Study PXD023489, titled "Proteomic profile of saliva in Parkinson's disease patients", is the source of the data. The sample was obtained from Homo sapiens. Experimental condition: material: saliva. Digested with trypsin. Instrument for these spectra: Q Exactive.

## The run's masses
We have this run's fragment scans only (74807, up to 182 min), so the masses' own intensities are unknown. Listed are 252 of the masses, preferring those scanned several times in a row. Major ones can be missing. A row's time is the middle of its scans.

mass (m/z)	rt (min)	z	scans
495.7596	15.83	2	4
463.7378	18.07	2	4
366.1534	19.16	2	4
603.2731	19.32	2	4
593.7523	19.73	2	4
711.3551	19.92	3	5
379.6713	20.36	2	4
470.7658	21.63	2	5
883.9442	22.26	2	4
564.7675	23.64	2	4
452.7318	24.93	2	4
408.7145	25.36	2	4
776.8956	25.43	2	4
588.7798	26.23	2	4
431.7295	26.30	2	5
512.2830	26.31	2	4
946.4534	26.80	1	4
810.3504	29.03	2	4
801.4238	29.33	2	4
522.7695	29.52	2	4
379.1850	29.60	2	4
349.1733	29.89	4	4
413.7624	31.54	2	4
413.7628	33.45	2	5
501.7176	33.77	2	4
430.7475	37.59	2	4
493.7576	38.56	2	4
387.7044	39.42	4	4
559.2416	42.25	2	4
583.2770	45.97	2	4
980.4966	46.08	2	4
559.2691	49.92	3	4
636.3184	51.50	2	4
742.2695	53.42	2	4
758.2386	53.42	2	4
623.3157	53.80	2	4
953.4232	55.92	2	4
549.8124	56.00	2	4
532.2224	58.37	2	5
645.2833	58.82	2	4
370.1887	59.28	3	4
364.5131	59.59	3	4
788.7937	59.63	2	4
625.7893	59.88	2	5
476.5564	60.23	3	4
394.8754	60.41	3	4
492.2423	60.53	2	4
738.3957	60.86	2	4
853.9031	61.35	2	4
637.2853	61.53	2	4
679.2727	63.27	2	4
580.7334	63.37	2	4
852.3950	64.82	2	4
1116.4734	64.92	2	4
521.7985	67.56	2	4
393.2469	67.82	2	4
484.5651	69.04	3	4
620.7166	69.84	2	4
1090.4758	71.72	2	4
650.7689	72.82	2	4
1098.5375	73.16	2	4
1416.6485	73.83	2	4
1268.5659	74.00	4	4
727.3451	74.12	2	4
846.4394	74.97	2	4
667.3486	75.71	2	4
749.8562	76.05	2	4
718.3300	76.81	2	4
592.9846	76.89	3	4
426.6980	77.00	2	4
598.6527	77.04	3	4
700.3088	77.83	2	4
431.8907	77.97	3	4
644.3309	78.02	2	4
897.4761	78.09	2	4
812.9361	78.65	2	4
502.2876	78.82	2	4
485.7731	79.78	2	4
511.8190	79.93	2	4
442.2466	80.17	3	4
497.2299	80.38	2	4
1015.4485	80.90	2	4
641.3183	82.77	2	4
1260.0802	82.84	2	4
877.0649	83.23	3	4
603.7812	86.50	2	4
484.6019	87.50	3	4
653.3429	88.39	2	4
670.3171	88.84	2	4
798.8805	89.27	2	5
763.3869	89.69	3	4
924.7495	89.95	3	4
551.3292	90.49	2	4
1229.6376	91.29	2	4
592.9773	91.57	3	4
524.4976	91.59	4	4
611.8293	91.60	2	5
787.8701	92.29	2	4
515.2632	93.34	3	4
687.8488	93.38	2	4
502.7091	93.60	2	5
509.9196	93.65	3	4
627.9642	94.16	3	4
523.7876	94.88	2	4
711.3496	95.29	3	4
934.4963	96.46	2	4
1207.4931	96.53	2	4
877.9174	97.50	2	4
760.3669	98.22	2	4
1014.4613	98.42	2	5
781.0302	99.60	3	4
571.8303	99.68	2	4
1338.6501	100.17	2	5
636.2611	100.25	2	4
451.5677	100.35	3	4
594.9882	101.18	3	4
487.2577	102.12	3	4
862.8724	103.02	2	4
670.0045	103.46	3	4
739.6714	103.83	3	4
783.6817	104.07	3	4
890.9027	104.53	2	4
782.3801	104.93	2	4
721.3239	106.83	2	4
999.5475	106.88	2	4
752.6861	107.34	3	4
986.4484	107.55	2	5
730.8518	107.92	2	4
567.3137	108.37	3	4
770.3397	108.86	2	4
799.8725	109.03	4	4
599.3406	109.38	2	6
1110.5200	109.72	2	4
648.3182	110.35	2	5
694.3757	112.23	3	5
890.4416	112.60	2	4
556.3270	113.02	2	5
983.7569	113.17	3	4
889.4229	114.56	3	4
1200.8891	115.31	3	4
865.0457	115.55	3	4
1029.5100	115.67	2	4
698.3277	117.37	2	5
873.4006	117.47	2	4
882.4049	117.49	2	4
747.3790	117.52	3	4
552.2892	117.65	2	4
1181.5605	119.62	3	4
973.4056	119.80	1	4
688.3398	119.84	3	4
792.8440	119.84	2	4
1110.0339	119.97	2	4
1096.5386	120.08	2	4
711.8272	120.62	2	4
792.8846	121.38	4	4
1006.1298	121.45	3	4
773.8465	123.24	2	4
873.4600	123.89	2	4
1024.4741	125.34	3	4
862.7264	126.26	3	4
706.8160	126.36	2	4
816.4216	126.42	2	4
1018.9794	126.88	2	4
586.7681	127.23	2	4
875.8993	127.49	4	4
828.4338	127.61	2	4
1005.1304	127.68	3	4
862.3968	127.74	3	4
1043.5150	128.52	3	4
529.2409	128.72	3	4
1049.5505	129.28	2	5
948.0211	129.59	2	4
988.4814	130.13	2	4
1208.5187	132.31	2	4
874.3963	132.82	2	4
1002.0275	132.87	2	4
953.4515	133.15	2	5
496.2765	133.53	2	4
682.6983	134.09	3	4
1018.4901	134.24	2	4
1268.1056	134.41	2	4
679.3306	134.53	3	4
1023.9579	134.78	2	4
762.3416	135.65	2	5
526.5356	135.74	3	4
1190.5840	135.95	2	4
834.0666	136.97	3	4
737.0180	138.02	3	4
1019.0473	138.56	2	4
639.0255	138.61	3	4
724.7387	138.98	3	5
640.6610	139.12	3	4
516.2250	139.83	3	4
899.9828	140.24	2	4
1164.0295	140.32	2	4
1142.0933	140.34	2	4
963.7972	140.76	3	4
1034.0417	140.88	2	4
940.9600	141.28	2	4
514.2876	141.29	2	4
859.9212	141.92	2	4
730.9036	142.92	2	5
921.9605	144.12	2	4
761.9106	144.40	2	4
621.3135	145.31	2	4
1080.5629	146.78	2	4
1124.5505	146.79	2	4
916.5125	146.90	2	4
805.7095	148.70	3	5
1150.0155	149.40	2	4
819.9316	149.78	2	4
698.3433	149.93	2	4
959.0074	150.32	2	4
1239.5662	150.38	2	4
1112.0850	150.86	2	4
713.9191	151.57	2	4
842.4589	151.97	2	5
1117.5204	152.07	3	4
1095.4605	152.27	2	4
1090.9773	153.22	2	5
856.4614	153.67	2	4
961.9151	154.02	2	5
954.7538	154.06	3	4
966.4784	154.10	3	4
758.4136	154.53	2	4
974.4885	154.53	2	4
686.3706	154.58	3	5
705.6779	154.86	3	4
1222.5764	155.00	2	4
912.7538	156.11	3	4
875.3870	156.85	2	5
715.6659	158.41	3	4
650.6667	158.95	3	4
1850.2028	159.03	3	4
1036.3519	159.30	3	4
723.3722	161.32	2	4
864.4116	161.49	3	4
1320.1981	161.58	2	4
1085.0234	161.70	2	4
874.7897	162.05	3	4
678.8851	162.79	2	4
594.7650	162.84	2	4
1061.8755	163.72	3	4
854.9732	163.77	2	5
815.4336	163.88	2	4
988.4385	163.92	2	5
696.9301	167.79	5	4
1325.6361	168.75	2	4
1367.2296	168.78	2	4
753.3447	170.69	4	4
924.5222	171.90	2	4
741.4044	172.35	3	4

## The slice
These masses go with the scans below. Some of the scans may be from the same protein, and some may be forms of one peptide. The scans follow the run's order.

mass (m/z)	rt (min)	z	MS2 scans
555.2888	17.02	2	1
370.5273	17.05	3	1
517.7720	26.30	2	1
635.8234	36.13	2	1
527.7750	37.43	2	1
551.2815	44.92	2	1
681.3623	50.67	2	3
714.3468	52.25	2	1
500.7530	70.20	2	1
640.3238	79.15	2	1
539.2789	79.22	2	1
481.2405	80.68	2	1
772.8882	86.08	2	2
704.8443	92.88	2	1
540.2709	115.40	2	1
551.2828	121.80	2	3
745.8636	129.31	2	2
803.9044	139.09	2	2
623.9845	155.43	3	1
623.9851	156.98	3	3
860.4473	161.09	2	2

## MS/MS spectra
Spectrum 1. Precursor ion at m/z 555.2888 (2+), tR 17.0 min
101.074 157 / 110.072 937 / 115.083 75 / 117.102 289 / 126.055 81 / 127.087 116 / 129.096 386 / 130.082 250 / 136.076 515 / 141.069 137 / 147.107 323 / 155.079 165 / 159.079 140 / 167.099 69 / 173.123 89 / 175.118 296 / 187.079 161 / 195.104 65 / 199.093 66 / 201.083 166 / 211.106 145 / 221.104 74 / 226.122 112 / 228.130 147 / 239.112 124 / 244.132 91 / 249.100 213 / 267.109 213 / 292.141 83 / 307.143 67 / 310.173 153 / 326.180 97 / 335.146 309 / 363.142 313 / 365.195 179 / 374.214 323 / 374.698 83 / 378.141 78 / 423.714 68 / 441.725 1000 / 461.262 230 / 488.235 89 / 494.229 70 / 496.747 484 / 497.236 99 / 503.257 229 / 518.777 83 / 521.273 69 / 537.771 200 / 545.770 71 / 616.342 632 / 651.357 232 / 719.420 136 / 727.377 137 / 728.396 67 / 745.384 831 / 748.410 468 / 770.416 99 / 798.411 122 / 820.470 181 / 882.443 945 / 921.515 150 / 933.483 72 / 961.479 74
Matches: {"VQHELEAQR": 0.99}
Assignments:
- 110.07: imm H
- 175.12: y1
- 211.11: b2-NH3
- 239.11: internal-HE-CO
- 249.10: internal-HE-H2O
- 267.11: internal-HE
- 365.20: b3
- 374.21: y3
- 441.73: y7²⁺
- 496.75: y8-H2O²⁺
- 497.24: y8-NH3²⁺
- 503.26: y4
- 616.34: y5
- 727.38: y6-H2O
- 745.38: y6
- 882.44: y7

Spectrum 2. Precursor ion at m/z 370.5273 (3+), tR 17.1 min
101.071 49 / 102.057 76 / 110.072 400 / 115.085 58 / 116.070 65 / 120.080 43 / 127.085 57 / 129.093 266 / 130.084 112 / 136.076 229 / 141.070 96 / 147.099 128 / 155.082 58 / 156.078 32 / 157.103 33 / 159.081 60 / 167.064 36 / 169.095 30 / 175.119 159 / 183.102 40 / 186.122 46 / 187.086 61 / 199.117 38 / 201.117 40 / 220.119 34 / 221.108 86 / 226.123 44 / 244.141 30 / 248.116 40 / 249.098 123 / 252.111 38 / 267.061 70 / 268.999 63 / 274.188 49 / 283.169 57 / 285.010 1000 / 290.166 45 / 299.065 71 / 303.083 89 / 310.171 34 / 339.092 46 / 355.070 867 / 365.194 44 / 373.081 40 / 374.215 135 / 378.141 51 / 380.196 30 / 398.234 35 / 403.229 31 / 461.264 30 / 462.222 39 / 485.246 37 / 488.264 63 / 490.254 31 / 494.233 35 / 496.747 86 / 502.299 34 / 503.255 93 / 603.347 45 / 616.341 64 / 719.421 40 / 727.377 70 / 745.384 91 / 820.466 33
Same neutral mass as scan 1, in a different charge state and at about the same time. Shared peaks include that scan's b3, y1, y3, y4, y5 and y6.
Matches: {"VQHELEAQR": 0.99}
Assignments:
- 101.07: imm Q
- 110.07: imm H
- 175.12: y1
- 183.10: b3²⁺
- 365.19: b3
- 374.22: y3
- 380.20: internal-HEL
- 485.25: y4-H2O
- 494.23: b4
- 496.75: y8-H2O²⁺
- 503.26: y4
- 616.34: y5
- 727.38: y6-H2O
- 745.38: y6

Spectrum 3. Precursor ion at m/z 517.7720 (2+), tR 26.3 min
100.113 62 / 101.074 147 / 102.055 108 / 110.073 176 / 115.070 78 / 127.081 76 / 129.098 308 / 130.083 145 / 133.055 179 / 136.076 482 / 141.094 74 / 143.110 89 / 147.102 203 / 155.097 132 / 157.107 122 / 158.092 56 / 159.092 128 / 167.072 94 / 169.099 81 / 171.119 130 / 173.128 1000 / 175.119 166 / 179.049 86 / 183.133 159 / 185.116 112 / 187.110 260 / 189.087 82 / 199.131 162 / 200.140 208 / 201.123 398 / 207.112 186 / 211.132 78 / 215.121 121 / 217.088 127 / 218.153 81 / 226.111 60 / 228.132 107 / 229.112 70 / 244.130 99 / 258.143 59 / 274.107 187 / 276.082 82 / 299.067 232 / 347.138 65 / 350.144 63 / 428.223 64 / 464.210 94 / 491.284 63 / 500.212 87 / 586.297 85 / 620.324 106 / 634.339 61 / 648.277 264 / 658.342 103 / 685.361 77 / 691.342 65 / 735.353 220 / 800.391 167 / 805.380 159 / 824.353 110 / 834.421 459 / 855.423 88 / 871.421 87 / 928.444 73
Matches: {"TVVDESSVAK": 0.99}
Assignments:
- 102.06: imm E
- 173.13: a2
- 200.14: y2-H2O
- 201.12: b2
- 218.15: y2
- 258.14: internal-SVA
- 491.28: y5
- 620.32: y6
- 735.35: y7
- 834.42: y8

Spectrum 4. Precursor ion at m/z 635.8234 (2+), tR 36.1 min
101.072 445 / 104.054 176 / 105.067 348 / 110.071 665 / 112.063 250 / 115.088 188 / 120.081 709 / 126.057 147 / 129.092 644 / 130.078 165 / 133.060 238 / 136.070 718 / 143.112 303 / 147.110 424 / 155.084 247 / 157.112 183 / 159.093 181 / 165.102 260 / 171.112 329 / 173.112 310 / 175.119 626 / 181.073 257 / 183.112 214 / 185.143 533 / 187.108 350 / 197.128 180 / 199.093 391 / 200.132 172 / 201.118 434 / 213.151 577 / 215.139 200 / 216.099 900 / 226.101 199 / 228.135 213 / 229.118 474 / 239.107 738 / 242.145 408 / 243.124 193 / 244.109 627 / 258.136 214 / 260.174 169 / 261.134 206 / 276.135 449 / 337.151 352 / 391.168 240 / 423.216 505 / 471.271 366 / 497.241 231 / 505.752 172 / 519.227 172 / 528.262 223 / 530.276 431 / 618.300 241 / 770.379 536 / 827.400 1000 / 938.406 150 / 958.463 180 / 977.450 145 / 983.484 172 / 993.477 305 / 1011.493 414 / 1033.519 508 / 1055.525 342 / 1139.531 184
Matches: {"SQVRPSDGPSQI": 0.99}
Assignments:
- 101.07: imm Q
- 216.10: b2
- 471.27: b4
- 497.24: b10-H2O²⁺
- 770.38: b7
- 827.40: b8
- 993.48: b10-H2O
- 1011.49: b10
- 1139.53: b11

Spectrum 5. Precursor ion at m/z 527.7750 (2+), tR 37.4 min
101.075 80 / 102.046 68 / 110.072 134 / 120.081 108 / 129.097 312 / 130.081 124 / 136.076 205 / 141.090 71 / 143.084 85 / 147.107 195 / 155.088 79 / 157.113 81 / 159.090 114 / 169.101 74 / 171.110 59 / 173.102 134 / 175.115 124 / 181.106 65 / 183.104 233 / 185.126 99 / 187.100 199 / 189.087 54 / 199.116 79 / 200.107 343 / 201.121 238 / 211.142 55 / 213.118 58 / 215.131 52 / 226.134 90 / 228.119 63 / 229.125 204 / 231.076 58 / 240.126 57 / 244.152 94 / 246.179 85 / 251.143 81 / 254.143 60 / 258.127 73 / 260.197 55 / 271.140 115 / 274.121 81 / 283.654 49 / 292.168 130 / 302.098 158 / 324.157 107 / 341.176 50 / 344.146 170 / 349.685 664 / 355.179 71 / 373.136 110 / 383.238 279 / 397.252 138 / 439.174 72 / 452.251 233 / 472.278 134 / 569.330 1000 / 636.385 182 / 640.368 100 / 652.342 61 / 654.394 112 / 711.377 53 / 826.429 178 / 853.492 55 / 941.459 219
Matches: {"IDDAAPPEKV": 0.99}
Assignments:
- 201.12: a2
- 246.18: y2
- 302.10: internal-DDA
- 324.16: internal-PPE
- 344.15: b3
- 373.14: internal-DDAA
- 452.25: internal-PPEK
- 472.28: y4
- 569.33: y5
- 640.37: y6
- 826.43: y8
- 941.46: y9

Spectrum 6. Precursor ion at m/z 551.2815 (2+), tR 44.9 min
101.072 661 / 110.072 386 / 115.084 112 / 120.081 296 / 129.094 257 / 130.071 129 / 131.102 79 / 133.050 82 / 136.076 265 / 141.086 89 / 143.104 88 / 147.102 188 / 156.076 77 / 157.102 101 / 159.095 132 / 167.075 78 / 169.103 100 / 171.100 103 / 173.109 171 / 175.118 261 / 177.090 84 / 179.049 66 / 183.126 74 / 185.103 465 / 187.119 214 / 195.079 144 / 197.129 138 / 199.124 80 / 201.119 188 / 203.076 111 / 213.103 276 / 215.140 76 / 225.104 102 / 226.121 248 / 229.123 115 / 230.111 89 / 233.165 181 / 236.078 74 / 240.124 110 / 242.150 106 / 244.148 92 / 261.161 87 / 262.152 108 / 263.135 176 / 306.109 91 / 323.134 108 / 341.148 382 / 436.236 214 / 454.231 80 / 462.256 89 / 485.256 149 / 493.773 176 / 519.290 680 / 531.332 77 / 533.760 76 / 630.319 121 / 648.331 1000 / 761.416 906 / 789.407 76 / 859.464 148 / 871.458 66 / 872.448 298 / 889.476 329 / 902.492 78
Matches: {"DPQLEGSLSR": 0.99}
Assignments:
- 101.07: imm Q
- 175.12: y1
- 195.08: b2-H2O
- 226.12: internal-PQ
- 242.15: internal-QL
- 262.15: y2
- 323.13: b3-H2O
- 341.15: b3
- 436.24: y8-H2O²⁺
- 454.23: b4
- 485.26: y9-NH3²⁺
- 493.77: y9²⁺
- 519.29: y5
- 630.32: y6-H2O
- 648.33: y6
- 761.42: y7
- 871.46: y8-H2O
- 872.45: y8-NH3
- 889.48: y8

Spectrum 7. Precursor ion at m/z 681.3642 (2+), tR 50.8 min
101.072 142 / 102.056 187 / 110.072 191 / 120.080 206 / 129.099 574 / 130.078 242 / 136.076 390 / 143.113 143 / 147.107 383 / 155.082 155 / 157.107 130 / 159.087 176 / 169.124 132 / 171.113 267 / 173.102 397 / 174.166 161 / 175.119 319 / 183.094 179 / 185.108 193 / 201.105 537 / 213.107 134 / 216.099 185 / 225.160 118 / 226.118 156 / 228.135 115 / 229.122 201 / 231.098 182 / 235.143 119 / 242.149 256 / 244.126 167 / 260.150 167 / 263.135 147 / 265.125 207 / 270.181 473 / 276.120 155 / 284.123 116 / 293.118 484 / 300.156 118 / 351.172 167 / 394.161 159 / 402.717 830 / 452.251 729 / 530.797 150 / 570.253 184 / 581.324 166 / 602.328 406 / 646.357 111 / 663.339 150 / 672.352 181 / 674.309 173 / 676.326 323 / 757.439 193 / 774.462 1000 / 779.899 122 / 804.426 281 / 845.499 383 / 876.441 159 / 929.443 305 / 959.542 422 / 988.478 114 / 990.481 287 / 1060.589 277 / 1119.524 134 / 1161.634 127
Matches: {"EATTNAPFRLNK": 0.99}
Assignments:
- 102.06: a1
- 120.08: imm F
- 244.13: y2-NH3
- 284.12: b3-H2O
- 530.80: y9²⁺
- 570.25: b6-H2O
- 581.32: y10²⁺
- 672.35: prec-H2O²⁺
- 757.44: y6-NH3
- 774.46: y6
- 845.50: y7
- 959.54: y8
- 988.48: b9
- 1060.59: y9
- 1161.63: y10

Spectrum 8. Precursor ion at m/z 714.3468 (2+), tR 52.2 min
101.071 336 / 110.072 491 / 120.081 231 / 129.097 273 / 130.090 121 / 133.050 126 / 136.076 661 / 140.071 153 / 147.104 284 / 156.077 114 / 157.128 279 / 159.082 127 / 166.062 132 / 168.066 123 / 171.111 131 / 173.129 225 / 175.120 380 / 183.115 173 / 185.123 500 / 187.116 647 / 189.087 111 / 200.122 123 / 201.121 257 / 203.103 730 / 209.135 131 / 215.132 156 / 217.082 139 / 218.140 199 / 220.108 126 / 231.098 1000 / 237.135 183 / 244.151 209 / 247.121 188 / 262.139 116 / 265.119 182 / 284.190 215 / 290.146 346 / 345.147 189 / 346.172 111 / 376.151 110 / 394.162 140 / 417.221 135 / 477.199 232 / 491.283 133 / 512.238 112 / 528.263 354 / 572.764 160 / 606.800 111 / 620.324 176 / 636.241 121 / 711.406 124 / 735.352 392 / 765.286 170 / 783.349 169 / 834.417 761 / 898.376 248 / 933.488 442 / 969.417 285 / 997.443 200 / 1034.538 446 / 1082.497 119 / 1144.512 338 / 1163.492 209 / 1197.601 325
Relative to scan 3, this peptide measures about 393.15 Da heavier. Shared peaks include that scan's y5, y6, y7 and y8.
Matches: {"TEYTVVDESSVAK": 0.99}
Assignments:
- 136.08: imm Y
- 201.12: y2-NH3
- 203.10: a2
- 231.10: b2
- 376.15: b3-H2O
- 394.16: b3
- 477.20: b4-H2O
- 491.28: y5
- 620.32: y6
- 735.35: y7
- 834.42: y8
- 933.49: y9
- 1034.54: y10
- 1197.60: y11

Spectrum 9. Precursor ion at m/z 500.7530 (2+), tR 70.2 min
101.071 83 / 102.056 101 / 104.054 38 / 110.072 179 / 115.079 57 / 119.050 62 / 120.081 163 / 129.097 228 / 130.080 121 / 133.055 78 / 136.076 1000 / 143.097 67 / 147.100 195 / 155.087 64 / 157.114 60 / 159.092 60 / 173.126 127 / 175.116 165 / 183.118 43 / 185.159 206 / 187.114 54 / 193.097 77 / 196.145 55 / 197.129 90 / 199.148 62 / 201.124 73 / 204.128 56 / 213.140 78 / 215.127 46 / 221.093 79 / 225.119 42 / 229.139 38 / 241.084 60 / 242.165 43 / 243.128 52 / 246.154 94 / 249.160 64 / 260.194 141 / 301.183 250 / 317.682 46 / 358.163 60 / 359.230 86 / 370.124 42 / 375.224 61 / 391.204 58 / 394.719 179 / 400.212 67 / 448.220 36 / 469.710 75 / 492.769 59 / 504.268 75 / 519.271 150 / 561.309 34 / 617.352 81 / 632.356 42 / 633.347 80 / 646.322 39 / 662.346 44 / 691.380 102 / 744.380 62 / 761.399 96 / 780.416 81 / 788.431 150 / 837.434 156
Matches: {"YGYIEDLK": 0.90}
Assignments:
- 102.06: imm E
- 136.08: imm Y
- 193.10: a2
- 221.09: b2
- 260.19: y2
- 358.16: internal-IED
- 375.22: y3
- 504.27: y4
- 617.35: y5
- 780.42: y6
- 837.43: y7

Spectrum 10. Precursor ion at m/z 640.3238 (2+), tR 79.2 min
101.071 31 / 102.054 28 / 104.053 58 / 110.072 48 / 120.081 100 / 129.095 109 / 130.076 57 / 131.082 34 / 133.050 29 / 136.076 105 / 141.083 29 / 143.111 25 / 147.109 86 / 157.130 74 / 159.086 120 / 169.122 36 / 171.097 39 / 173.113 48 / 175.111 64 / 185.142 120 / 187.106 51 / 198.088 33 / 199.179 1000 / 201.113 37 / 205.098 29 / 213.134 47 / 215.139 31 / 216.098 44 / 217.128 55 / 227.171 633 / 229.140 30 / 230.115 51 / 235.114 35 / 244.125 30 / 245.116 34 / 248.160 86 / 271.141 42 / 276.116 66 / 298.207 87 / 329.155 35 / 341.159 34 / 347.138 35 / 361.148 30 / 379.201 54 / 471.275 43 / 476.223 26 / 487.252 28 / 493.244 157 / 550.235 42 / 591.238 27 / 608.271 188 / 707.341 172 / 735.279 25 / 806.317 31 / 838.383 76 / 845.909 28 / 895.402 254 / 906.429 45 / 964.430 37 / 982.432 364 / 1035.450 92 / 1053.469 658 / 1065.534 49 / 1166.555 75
Matches: {"LLASGMVDNMTK": 0.99}
Assignments:
- 104.05: imm M
- 198.09: internal-ASG-H2O
- 199.18: a2
- 216.10: internal-ASG
- 248.16: y2
- 347.14: internal-NMT
- 379.20: y3
- 476.22: y4-NH3
- 493.24: y4
- 591.24: y5-NH3
- 608.27: y5
- 707.34: y6
- 838.38: y7
- 895.40: y8
- 964.43: y9-H2O
- 982.43: y9
- 1053.47: y10
- 1166.56: y11

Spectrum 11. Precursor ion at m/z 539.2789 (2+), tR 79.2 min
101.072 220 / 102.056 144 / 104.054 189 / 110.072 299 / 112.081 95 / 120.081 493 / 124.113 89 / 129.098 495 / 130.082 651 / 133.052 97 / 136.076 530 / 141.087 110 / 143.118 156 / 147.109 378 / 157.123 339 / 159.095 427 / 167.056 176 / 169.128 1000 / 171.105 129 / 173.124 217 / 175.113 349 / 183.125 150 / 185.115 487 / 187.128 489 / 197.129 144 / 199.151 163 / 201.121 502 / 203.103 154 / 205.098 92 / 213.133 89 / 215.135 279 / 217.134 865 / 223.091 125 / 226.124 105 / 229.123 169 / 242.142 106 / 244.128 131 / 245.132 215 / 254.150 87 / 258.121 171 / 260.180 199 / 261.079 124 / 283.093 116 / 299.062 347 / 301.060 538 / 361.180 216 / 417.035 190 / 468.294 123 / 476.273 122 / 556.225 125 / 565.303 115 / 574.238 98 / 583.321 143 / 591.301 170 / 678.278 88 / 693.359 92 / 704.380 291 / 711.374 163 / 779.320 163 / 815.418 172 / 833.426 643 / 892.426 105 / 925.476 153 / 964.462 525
Matches: {"IMELDDTLK": 0.99}
Assignments:
- 102.06: imm E
- 104.05: imm M
- 217.13: a2
- 245.13: b2
- 476.27: y4
- 591.30: y5
- 704.38: y6
- 815.42: y7-H2O
- 833.43: y7
- 964.46: y8

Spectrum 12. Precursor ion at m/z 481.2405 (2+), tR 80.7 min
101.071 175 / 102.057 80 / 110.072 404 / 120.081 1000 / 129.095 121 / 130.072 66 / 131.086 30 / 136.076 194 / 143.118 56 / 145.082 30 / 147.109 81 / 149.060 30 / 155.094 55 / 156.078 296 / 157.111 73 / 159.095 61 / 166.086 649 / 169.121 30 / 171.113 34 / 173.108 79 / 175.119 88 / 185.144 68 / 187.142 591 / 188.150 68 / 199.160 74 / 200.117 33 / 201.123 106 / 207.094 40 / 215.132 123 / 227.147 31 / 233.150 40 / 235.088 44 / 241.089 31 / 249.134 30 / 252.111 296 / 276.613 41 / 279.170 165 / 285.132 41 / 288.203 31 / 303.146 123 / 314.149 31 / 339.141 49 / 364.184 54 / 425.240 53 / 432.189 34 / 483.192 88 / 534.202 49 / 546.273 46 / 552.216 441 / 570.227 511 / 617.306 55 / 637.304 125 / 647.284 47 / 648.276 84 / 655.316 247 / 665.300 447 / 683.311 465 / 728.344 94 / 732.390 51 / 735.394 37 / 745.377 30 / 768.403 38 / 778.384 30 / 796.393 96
Matches: {"HNSSGSILF": 0.99}
Assignments:
- 110.07: imm H
- 120.08: imm F
- 166.09: y1
- 201.12: internal-SI
- 252.11: b2
- 276.61: b6-H2O²⁺
- 279.17: y2
- 339.14: b3
- 483.19: b5
- 552.22: b6-H2O
- 570.23: b6
- 655.32: a7
- 665.30: b7-H2O
- 683.31: b7
- 768.40: a8
- 778.38: b8-H2O
- 796.39: b8

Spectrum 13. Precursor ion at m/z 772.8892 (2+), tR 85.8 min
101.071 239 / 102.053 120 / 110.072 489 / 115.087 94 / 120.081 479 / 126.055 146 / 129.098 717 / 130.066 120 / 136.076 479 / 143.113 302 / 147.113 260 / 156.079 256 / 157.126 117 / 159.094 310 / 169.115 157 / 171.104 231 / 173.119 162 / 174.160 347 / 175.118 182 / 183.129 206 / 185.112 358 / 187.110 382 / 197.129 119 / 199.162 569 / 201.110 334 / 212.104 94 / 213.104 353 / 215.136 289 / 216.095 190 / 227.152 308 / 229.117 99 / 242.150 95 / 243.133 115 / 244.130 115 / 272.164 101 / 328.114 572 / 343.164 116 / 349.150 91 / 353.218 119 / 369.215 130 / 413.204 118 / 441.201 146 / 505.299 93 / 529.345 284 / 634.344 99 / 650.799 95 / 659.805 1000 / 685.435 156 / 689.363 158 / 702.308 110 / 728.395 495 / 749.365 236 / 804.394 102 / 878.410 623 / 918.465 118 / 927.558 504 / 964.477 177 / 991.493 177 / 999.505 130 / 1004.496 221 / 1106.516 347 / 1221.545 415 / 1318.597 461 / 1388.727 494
Matches: {"LLPDDIEDESTGLK": 0.99}
Assignments:
- 102.05: imm E
- 147.11: y1
- 328.11: internal-PDD
- 441.20: internal-LPDD
- 505.30: y5
- 634.34: y6
- 650.80: y12-H2O²⁺
- 659.81: y12²⁺
- 749.37: y7
- 878.41: y8
- 991.49: y9
- 1106.52: y10
- 1221.55: y11
- 1318.60: y12

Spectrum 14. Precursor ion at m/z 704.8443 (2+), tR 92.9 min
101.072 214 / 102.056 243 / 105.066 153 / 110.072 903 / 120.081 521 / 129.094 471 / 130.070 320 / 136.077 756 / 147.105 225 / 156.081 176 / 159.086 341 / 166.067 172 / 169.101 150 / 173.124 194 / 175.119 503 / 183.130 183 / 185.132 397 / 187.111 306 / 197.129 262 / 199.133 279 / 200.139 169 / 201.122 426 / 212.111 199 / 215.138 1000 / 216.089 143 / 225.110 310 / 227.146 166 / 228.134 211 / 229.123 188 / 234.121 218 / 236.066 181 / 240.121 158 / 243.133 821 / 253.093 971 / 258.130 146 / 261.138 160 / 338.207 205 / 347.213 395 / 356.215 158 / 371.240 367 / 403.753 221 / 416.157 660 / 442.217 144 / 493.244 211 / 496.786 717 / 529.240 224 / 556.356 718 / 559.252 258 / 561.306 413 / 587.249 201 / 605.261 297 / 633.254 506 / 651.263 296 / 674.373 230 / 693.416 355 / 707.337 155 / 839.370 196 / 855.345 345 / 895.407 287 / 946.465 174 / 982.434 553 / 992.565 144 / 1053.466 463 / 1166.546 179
Relative to scan 10, this peptide measures about 129.04 Da heavier. Recurring here: scan 10's y4, y6, y8, y9, y10 and y11.
Matches: {"ELLASGMVDNMTK": 0.99}
Assignments:
- 102.06: a1
- 215.14: a2
- 243.13: b2
- 338.21: b3-H2O
- 356.22: b3
- 493.24: y4
- 707.34: y6
- 895.41: y8
- 982.43: y9
- 1053.47: y10
- 1166.55: y11

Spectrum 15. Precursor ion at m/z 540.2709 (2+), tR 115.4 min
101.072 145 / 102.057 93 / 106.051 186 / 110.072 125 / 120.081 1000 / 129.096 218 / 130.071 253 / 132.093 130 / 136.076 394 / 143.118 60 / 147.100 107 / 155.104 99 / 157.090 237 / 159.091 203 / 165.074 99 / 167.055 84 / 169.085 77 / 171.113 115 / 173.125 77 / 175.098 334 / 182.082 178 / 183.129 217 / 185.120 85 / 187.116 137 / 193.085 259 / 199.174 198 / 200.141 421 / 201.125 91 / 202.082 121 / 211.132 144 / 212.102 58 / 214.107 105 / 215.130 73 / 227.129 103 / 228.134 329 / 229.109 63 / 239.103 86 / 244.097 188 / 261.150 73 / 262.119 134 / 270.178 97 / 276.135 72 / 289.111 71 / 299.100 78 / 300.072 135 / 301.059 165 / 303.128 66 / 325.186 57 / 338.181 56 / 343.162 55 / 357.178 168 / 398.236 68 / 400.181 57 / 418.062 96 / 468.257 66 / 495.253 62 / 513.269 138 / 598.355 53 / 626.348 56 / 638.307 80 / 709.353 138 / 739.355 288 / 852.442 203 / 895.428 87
Matches: {"LGVQDLFNSS": 0.90}
Assignments:
- 101.07: imm Q
- 106.05: y1
- 120.08: imm F
- 143.12: a2
- 171.11: b2
- 193.09: y2
- 270.18: b3
- 289.11: y3-H2O
- 343.16: internal-VQD
- 357.18: internal-QDL
- 398.24: b4
- 400.18: internal-GVQD
- 495.25: b5-H2O
- 513.27: b5
- 598.36: a6
- 626.35: b6

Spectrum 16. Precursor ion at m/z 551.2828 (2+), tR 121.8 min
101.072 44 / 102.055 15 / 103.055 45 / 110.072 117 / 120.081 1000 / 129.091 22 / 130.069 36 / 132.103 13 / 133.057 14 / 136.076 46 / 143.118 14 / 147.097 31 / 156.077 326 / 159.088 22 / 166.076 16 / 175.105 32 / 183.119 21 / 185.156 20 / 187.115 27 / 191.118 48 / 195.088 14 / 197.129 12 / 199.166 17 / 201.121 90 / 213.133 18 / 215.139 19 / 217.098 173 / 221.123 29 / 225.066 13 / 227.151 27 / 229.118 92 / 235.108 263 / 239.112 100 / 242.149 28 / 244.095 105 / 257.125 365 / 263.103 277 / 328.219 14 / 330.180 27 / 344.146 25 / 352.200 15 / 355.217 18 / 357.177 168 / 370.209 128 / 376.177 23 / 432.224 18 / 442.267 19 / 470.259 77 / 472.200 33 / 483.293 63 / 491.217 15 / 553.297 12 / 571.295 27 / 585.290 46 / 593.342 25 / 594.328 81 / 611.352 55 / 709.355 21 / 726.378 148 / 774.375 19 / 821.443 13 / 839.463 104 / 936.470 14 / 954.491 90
Matches: {"FDLDQLITH": 0.99}
Assignments:
- 101.07: imm Q
- 110.07: imm H
- 120.08: imm F
- 156.08: y1
- 197.13: internal-IT-H2O
- 215.14: internal-IT
- 229.12: internal-DL
- 235.11: a2
- 239.11: y2-H2O
- 242.15: y4²⁺
- 244.10: internal-DQ
- 257.13: y2
- 263.10: b2
- 344.15: internal-DLD
- 352.20: y3-H2O
- 357.18: internal-LDQ
- 370.21: y3
- 470.26: internal-LDQL
- 483.29: y4
- 491.22: b4
- 593.34: y5-H2O
- 594.33: y5-NH3
- 611.35: y5
- 709.36: y6-NH3
- 726.38: y6
- 839.46: y7
- 954.49: y8

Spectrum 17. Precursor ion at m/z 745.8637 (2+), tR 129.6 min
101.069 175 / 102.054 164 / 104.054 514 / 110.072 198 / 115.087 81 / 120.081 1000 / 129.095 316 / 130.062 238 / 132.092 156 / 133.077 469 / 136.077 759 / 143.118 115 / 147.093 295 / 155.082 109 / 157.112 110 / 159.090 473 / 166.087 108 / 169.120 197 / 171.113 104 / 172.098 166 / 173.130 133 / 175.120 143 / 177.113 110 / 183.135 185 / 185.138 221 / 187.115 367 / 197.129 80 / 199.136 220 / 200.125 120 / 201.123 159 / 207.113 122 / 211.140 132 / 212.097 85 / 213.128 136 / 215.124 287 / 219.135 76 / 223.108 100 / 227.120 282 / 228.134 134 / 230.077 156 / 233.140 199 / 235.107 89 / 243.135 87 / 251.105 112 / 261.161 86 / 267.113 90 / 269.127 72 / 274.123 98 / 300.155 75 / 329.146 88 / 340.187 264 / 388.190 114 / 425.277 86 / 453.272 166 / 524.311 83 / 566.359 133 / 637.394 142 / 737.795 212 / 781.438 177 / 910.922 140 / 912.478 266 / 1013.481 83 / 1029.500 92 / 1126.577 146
Matches: {"IPELLASGMVDNMT": 0.99}
Assignments:
- 102.05: y1-H2O
- 104.05: imm M
- 251.11: y2
- 340.19: b3
- 425.28: a4
- 453.27: b4
- 566.36: b5
- 637.39: b6
- 781.44: b8
- 912.48: b9
- 1126.58: b11

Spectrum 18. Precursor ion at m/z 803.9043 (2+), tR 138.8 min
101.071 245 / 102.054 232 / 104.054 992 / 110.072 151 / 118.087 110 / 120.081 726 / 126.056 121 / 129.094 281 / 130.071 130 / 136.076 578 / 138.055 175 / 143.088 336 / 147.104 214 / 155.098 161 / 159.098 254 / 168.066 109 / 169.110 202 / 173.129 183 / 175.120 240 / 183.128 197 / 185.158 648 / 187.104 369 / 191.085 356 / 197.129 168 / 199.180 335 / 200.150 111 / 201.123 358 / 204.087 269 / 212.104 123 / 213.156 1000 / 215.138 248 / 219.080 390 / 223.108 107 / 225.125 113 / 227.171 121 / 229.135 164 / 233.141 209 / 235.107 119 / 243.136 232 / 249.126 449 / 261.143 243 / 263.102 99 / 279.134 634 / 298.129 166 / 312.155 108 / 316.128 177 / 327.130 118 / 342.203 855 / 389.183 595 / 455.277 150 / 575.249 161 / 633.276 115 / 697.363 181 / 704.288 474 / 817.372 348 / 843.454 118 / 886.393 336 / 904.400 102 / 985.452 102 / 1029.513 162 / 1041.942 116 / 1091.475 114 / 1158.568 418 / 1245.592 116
Matches: {"VLELPYQGEELSMV": 0.99}
Assignments:
- 101.07: imm Q
- 102.05: imm E
- 104.05: imm M
- 118.09: y1
- 136.08: imm Y
- 213.16: b2
- 249.13: y2
- 342.20: b3
- 389.18: internal-PYQ
- 704.29: internal-PYQGEE
- 843.45: b7
- 1029.51: b9
- 1158.57: b10

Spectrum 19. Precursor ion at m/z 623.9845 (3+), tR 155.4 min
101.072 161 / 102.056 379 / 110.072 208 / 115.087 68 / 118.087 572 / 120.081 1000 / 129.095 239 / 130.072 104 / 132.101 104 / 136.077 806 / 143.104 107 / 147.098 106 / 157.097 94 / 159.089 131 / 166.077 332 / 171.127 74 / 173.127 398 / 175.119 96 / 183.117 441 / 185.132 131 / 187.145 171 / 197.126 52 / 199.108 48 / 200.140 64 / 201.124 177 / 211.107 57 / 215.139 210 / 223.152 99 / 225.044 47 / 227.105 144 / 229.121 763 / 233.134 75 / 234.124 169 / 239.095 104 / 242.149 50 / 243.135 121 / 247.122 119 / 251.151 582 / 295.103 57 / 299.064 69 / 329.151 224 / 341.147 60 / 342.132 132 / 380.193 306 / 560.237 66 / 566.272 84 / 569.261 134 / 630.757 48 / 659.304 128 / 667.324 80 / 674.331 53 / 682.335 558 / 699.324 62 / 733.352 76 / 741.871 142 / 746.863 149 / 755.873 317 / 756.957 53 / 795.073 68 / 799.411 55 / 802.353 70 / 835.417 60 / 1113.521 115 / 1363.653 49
Matches: {"LHEWTKPENLDFIEV": 0.99}
Assignments:
- 102.06: imm E
- 110.07: imm H
- 118.09: y1
- 120.08: imm F
- 159.09: imm W
- 199.11: internal-PE-CO
- 215.14: internal-IE-CO
- 223.15: a2
- 227.11: internal-PE
- 229.12: y2-H2O
- 243.14: internal-IE
- 251.15: b2
- 341.15: internal-PEN
- 380.19: b3
- 566.27: b4
- 569.26: internal-PENLD
- 667.32: b5
- 682.34: b11²⁺
- 746.86: b12-H2O²⁺
- 755.87: b12²⁺
- 1363.65: b11

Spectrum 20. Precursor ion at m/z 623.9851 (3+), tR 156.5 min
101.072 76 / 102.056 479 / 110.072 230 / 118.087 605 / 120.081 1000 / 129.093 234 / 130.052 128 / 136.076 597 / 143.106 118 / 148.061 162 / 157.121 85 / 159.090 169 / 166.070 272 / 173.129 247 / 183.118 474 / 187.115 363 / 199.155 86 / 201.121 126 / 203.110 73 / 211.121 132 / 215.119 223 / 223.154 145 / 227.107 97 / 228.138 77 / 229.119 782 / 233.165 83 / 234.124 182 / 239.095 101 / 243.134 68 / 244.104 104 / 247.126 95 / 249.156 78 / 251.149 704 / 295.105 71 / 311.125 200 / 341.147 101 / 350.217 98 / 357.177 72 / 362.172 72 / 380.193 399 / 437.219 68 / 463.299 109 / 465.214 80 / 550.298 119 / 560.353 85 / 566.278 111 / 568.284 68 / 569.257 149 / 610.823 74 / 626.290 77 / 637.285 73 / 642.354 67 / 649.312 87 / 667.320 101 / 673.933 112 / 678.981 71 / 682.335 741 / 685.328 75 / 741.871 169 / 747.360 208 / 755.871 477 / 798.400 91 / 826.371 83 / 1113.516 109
Same precursor as scan 19. The peaks in common include that scan's b2, b3, b4, b5, b11²⁺, b12²⁺ and y1.
Matches: {"LHEWTKPENLDFIEV": 0.99}
Assignments:
- 102.06: imm E
- 110.07: imm H
- 118.09: y1
- 120.08: imm F
- 159.09: imm W
- 223.15: a2
- 229.12: y2-H2O
- 243.13: internal-IE
- 247.13: y2
- 251.15: b2
- 341.15: internal-PEN
- 357.18: internal-ENL
- 380.19: b3
- 566.28: b4
- 568.28: b9²⁺
- 569.26: internal-PENLD
- 649.31: b5-H2O
- 667.32: b5
- 682.34: b11²⁺
- 747.36: b12-NH3²⁺
- 755.87: b12²⁺

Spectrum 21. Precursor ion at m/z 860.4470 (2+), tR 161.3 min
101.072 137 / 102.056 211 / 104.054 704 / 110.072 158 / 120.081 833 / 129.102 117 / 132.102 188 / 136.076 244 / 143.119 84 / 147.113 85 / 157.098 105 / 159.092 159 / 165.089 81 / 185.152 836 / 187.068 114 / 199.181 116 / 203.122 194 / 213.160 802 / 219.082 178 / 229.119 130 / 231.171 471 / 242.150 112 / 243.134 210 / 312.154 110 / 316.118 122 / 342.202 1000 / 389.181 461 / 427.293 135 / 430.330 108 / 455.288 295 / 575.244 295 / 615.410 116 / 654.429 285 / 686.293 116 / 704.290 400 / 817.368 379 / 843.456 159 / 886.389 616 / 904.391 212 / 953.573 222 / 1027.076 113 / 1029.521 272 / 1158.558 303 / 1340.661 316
Relative to scan 18, this peptide measures about 113.09 Da heavier. Shared peaks include scan 18's b2, b3, b7, b9 and b10. Shifted by that mass: that scan's y1 to 231.17 (y2 here).
Matches: {"VLELPYQGEELSMVI": 0.99}
Assignments:
- 101.07: imm Q
- 102.06: imm E
- 104.05: imm M
- 132.10: y1
- 136.08: imm Y
- 213.16: b2
- 231.17: y2
- 342.20: b3
- 389.18: internal-PYQ
- 427.29: a4
- 455.29: b4
- 575.24: internal-PYQGE
- 704.29: internal-PYQGEE
- 843.46: b7
- 1029.52: b9
- 1158.56: b10
- 1340.66: b12-H2O

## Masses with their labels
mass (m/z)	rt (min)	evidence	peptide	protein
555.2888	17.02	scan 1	VQHELEAQR	EVPL
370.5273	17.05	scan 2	VQHELEAQR	EVPL
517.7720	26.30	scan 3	TVVDESSVAK	ADH7
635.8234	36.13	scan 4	SQVRPSDGPSQI	EVPL
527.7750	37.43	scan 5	IDDAAPPEKV	ADH7
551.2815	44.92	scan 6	DPQLEGSLSR	EVPL
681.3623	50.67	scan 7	EATTNAPFRLNK	SERPINB1
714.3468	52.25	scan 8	TEYTVVDESSVAK	ADH7
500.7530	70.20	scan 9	YGYIEDLK	SERPINB1
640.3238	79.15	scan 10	LLASGMVDNMTK	SERPINB1
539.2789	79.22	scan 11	IMELDDTLK	PPP2CA (or a close relative)
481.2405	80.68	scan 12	HNSSGSILF	SERPINB1
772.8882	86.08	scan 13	LLPDDIEDESTGLK	SERPINB1
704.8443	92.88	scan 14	ELLASGMVDNMTK	SERPINB1
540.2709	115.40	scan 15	LGVQDLFNSS	SERPINB1
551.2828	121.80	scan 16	FDLDQLITH	ADH7
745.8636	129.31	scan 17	IPELLASGMVDNMT	SERPINB1
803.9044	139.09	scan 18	VLELPYQGEELSMV	SERPINB1
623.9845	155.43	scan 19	LHEWTKPENLDFIEV	SERPINB1
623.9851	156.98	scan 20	LHEWTKPENLDFIEV	SERPINB1
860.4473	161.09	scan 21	VLELPYQGEELSMVI	SERPINB1

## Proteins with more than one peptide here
- Scans 1, 2, 4 and 6: 3 peptides of Envoplakin (EVPL, Q92817). These scans cover residues 772-783, 931-939 and 965-974 of its 2033 residues.
- Scans 3, 5, 8 and 16: 4 peptides of All-trans-retinol dehydrogenase [NAD(+)] ADH7 (ADH7, P40394). These scans cover residues 159-181 and 352-360 of its 386 residues.
- Scans 7, 9, 10, 12, 13, 14, 15, 17, 18, 19, 20 and 21: 11 peptides of Leukocyte elastase inhibitor (SERPINB1, P30740). These scans cover residues 144-158, 178-189, 206-213, 216-244, 255-269, 291-300 and 364-372 of its 379 residues.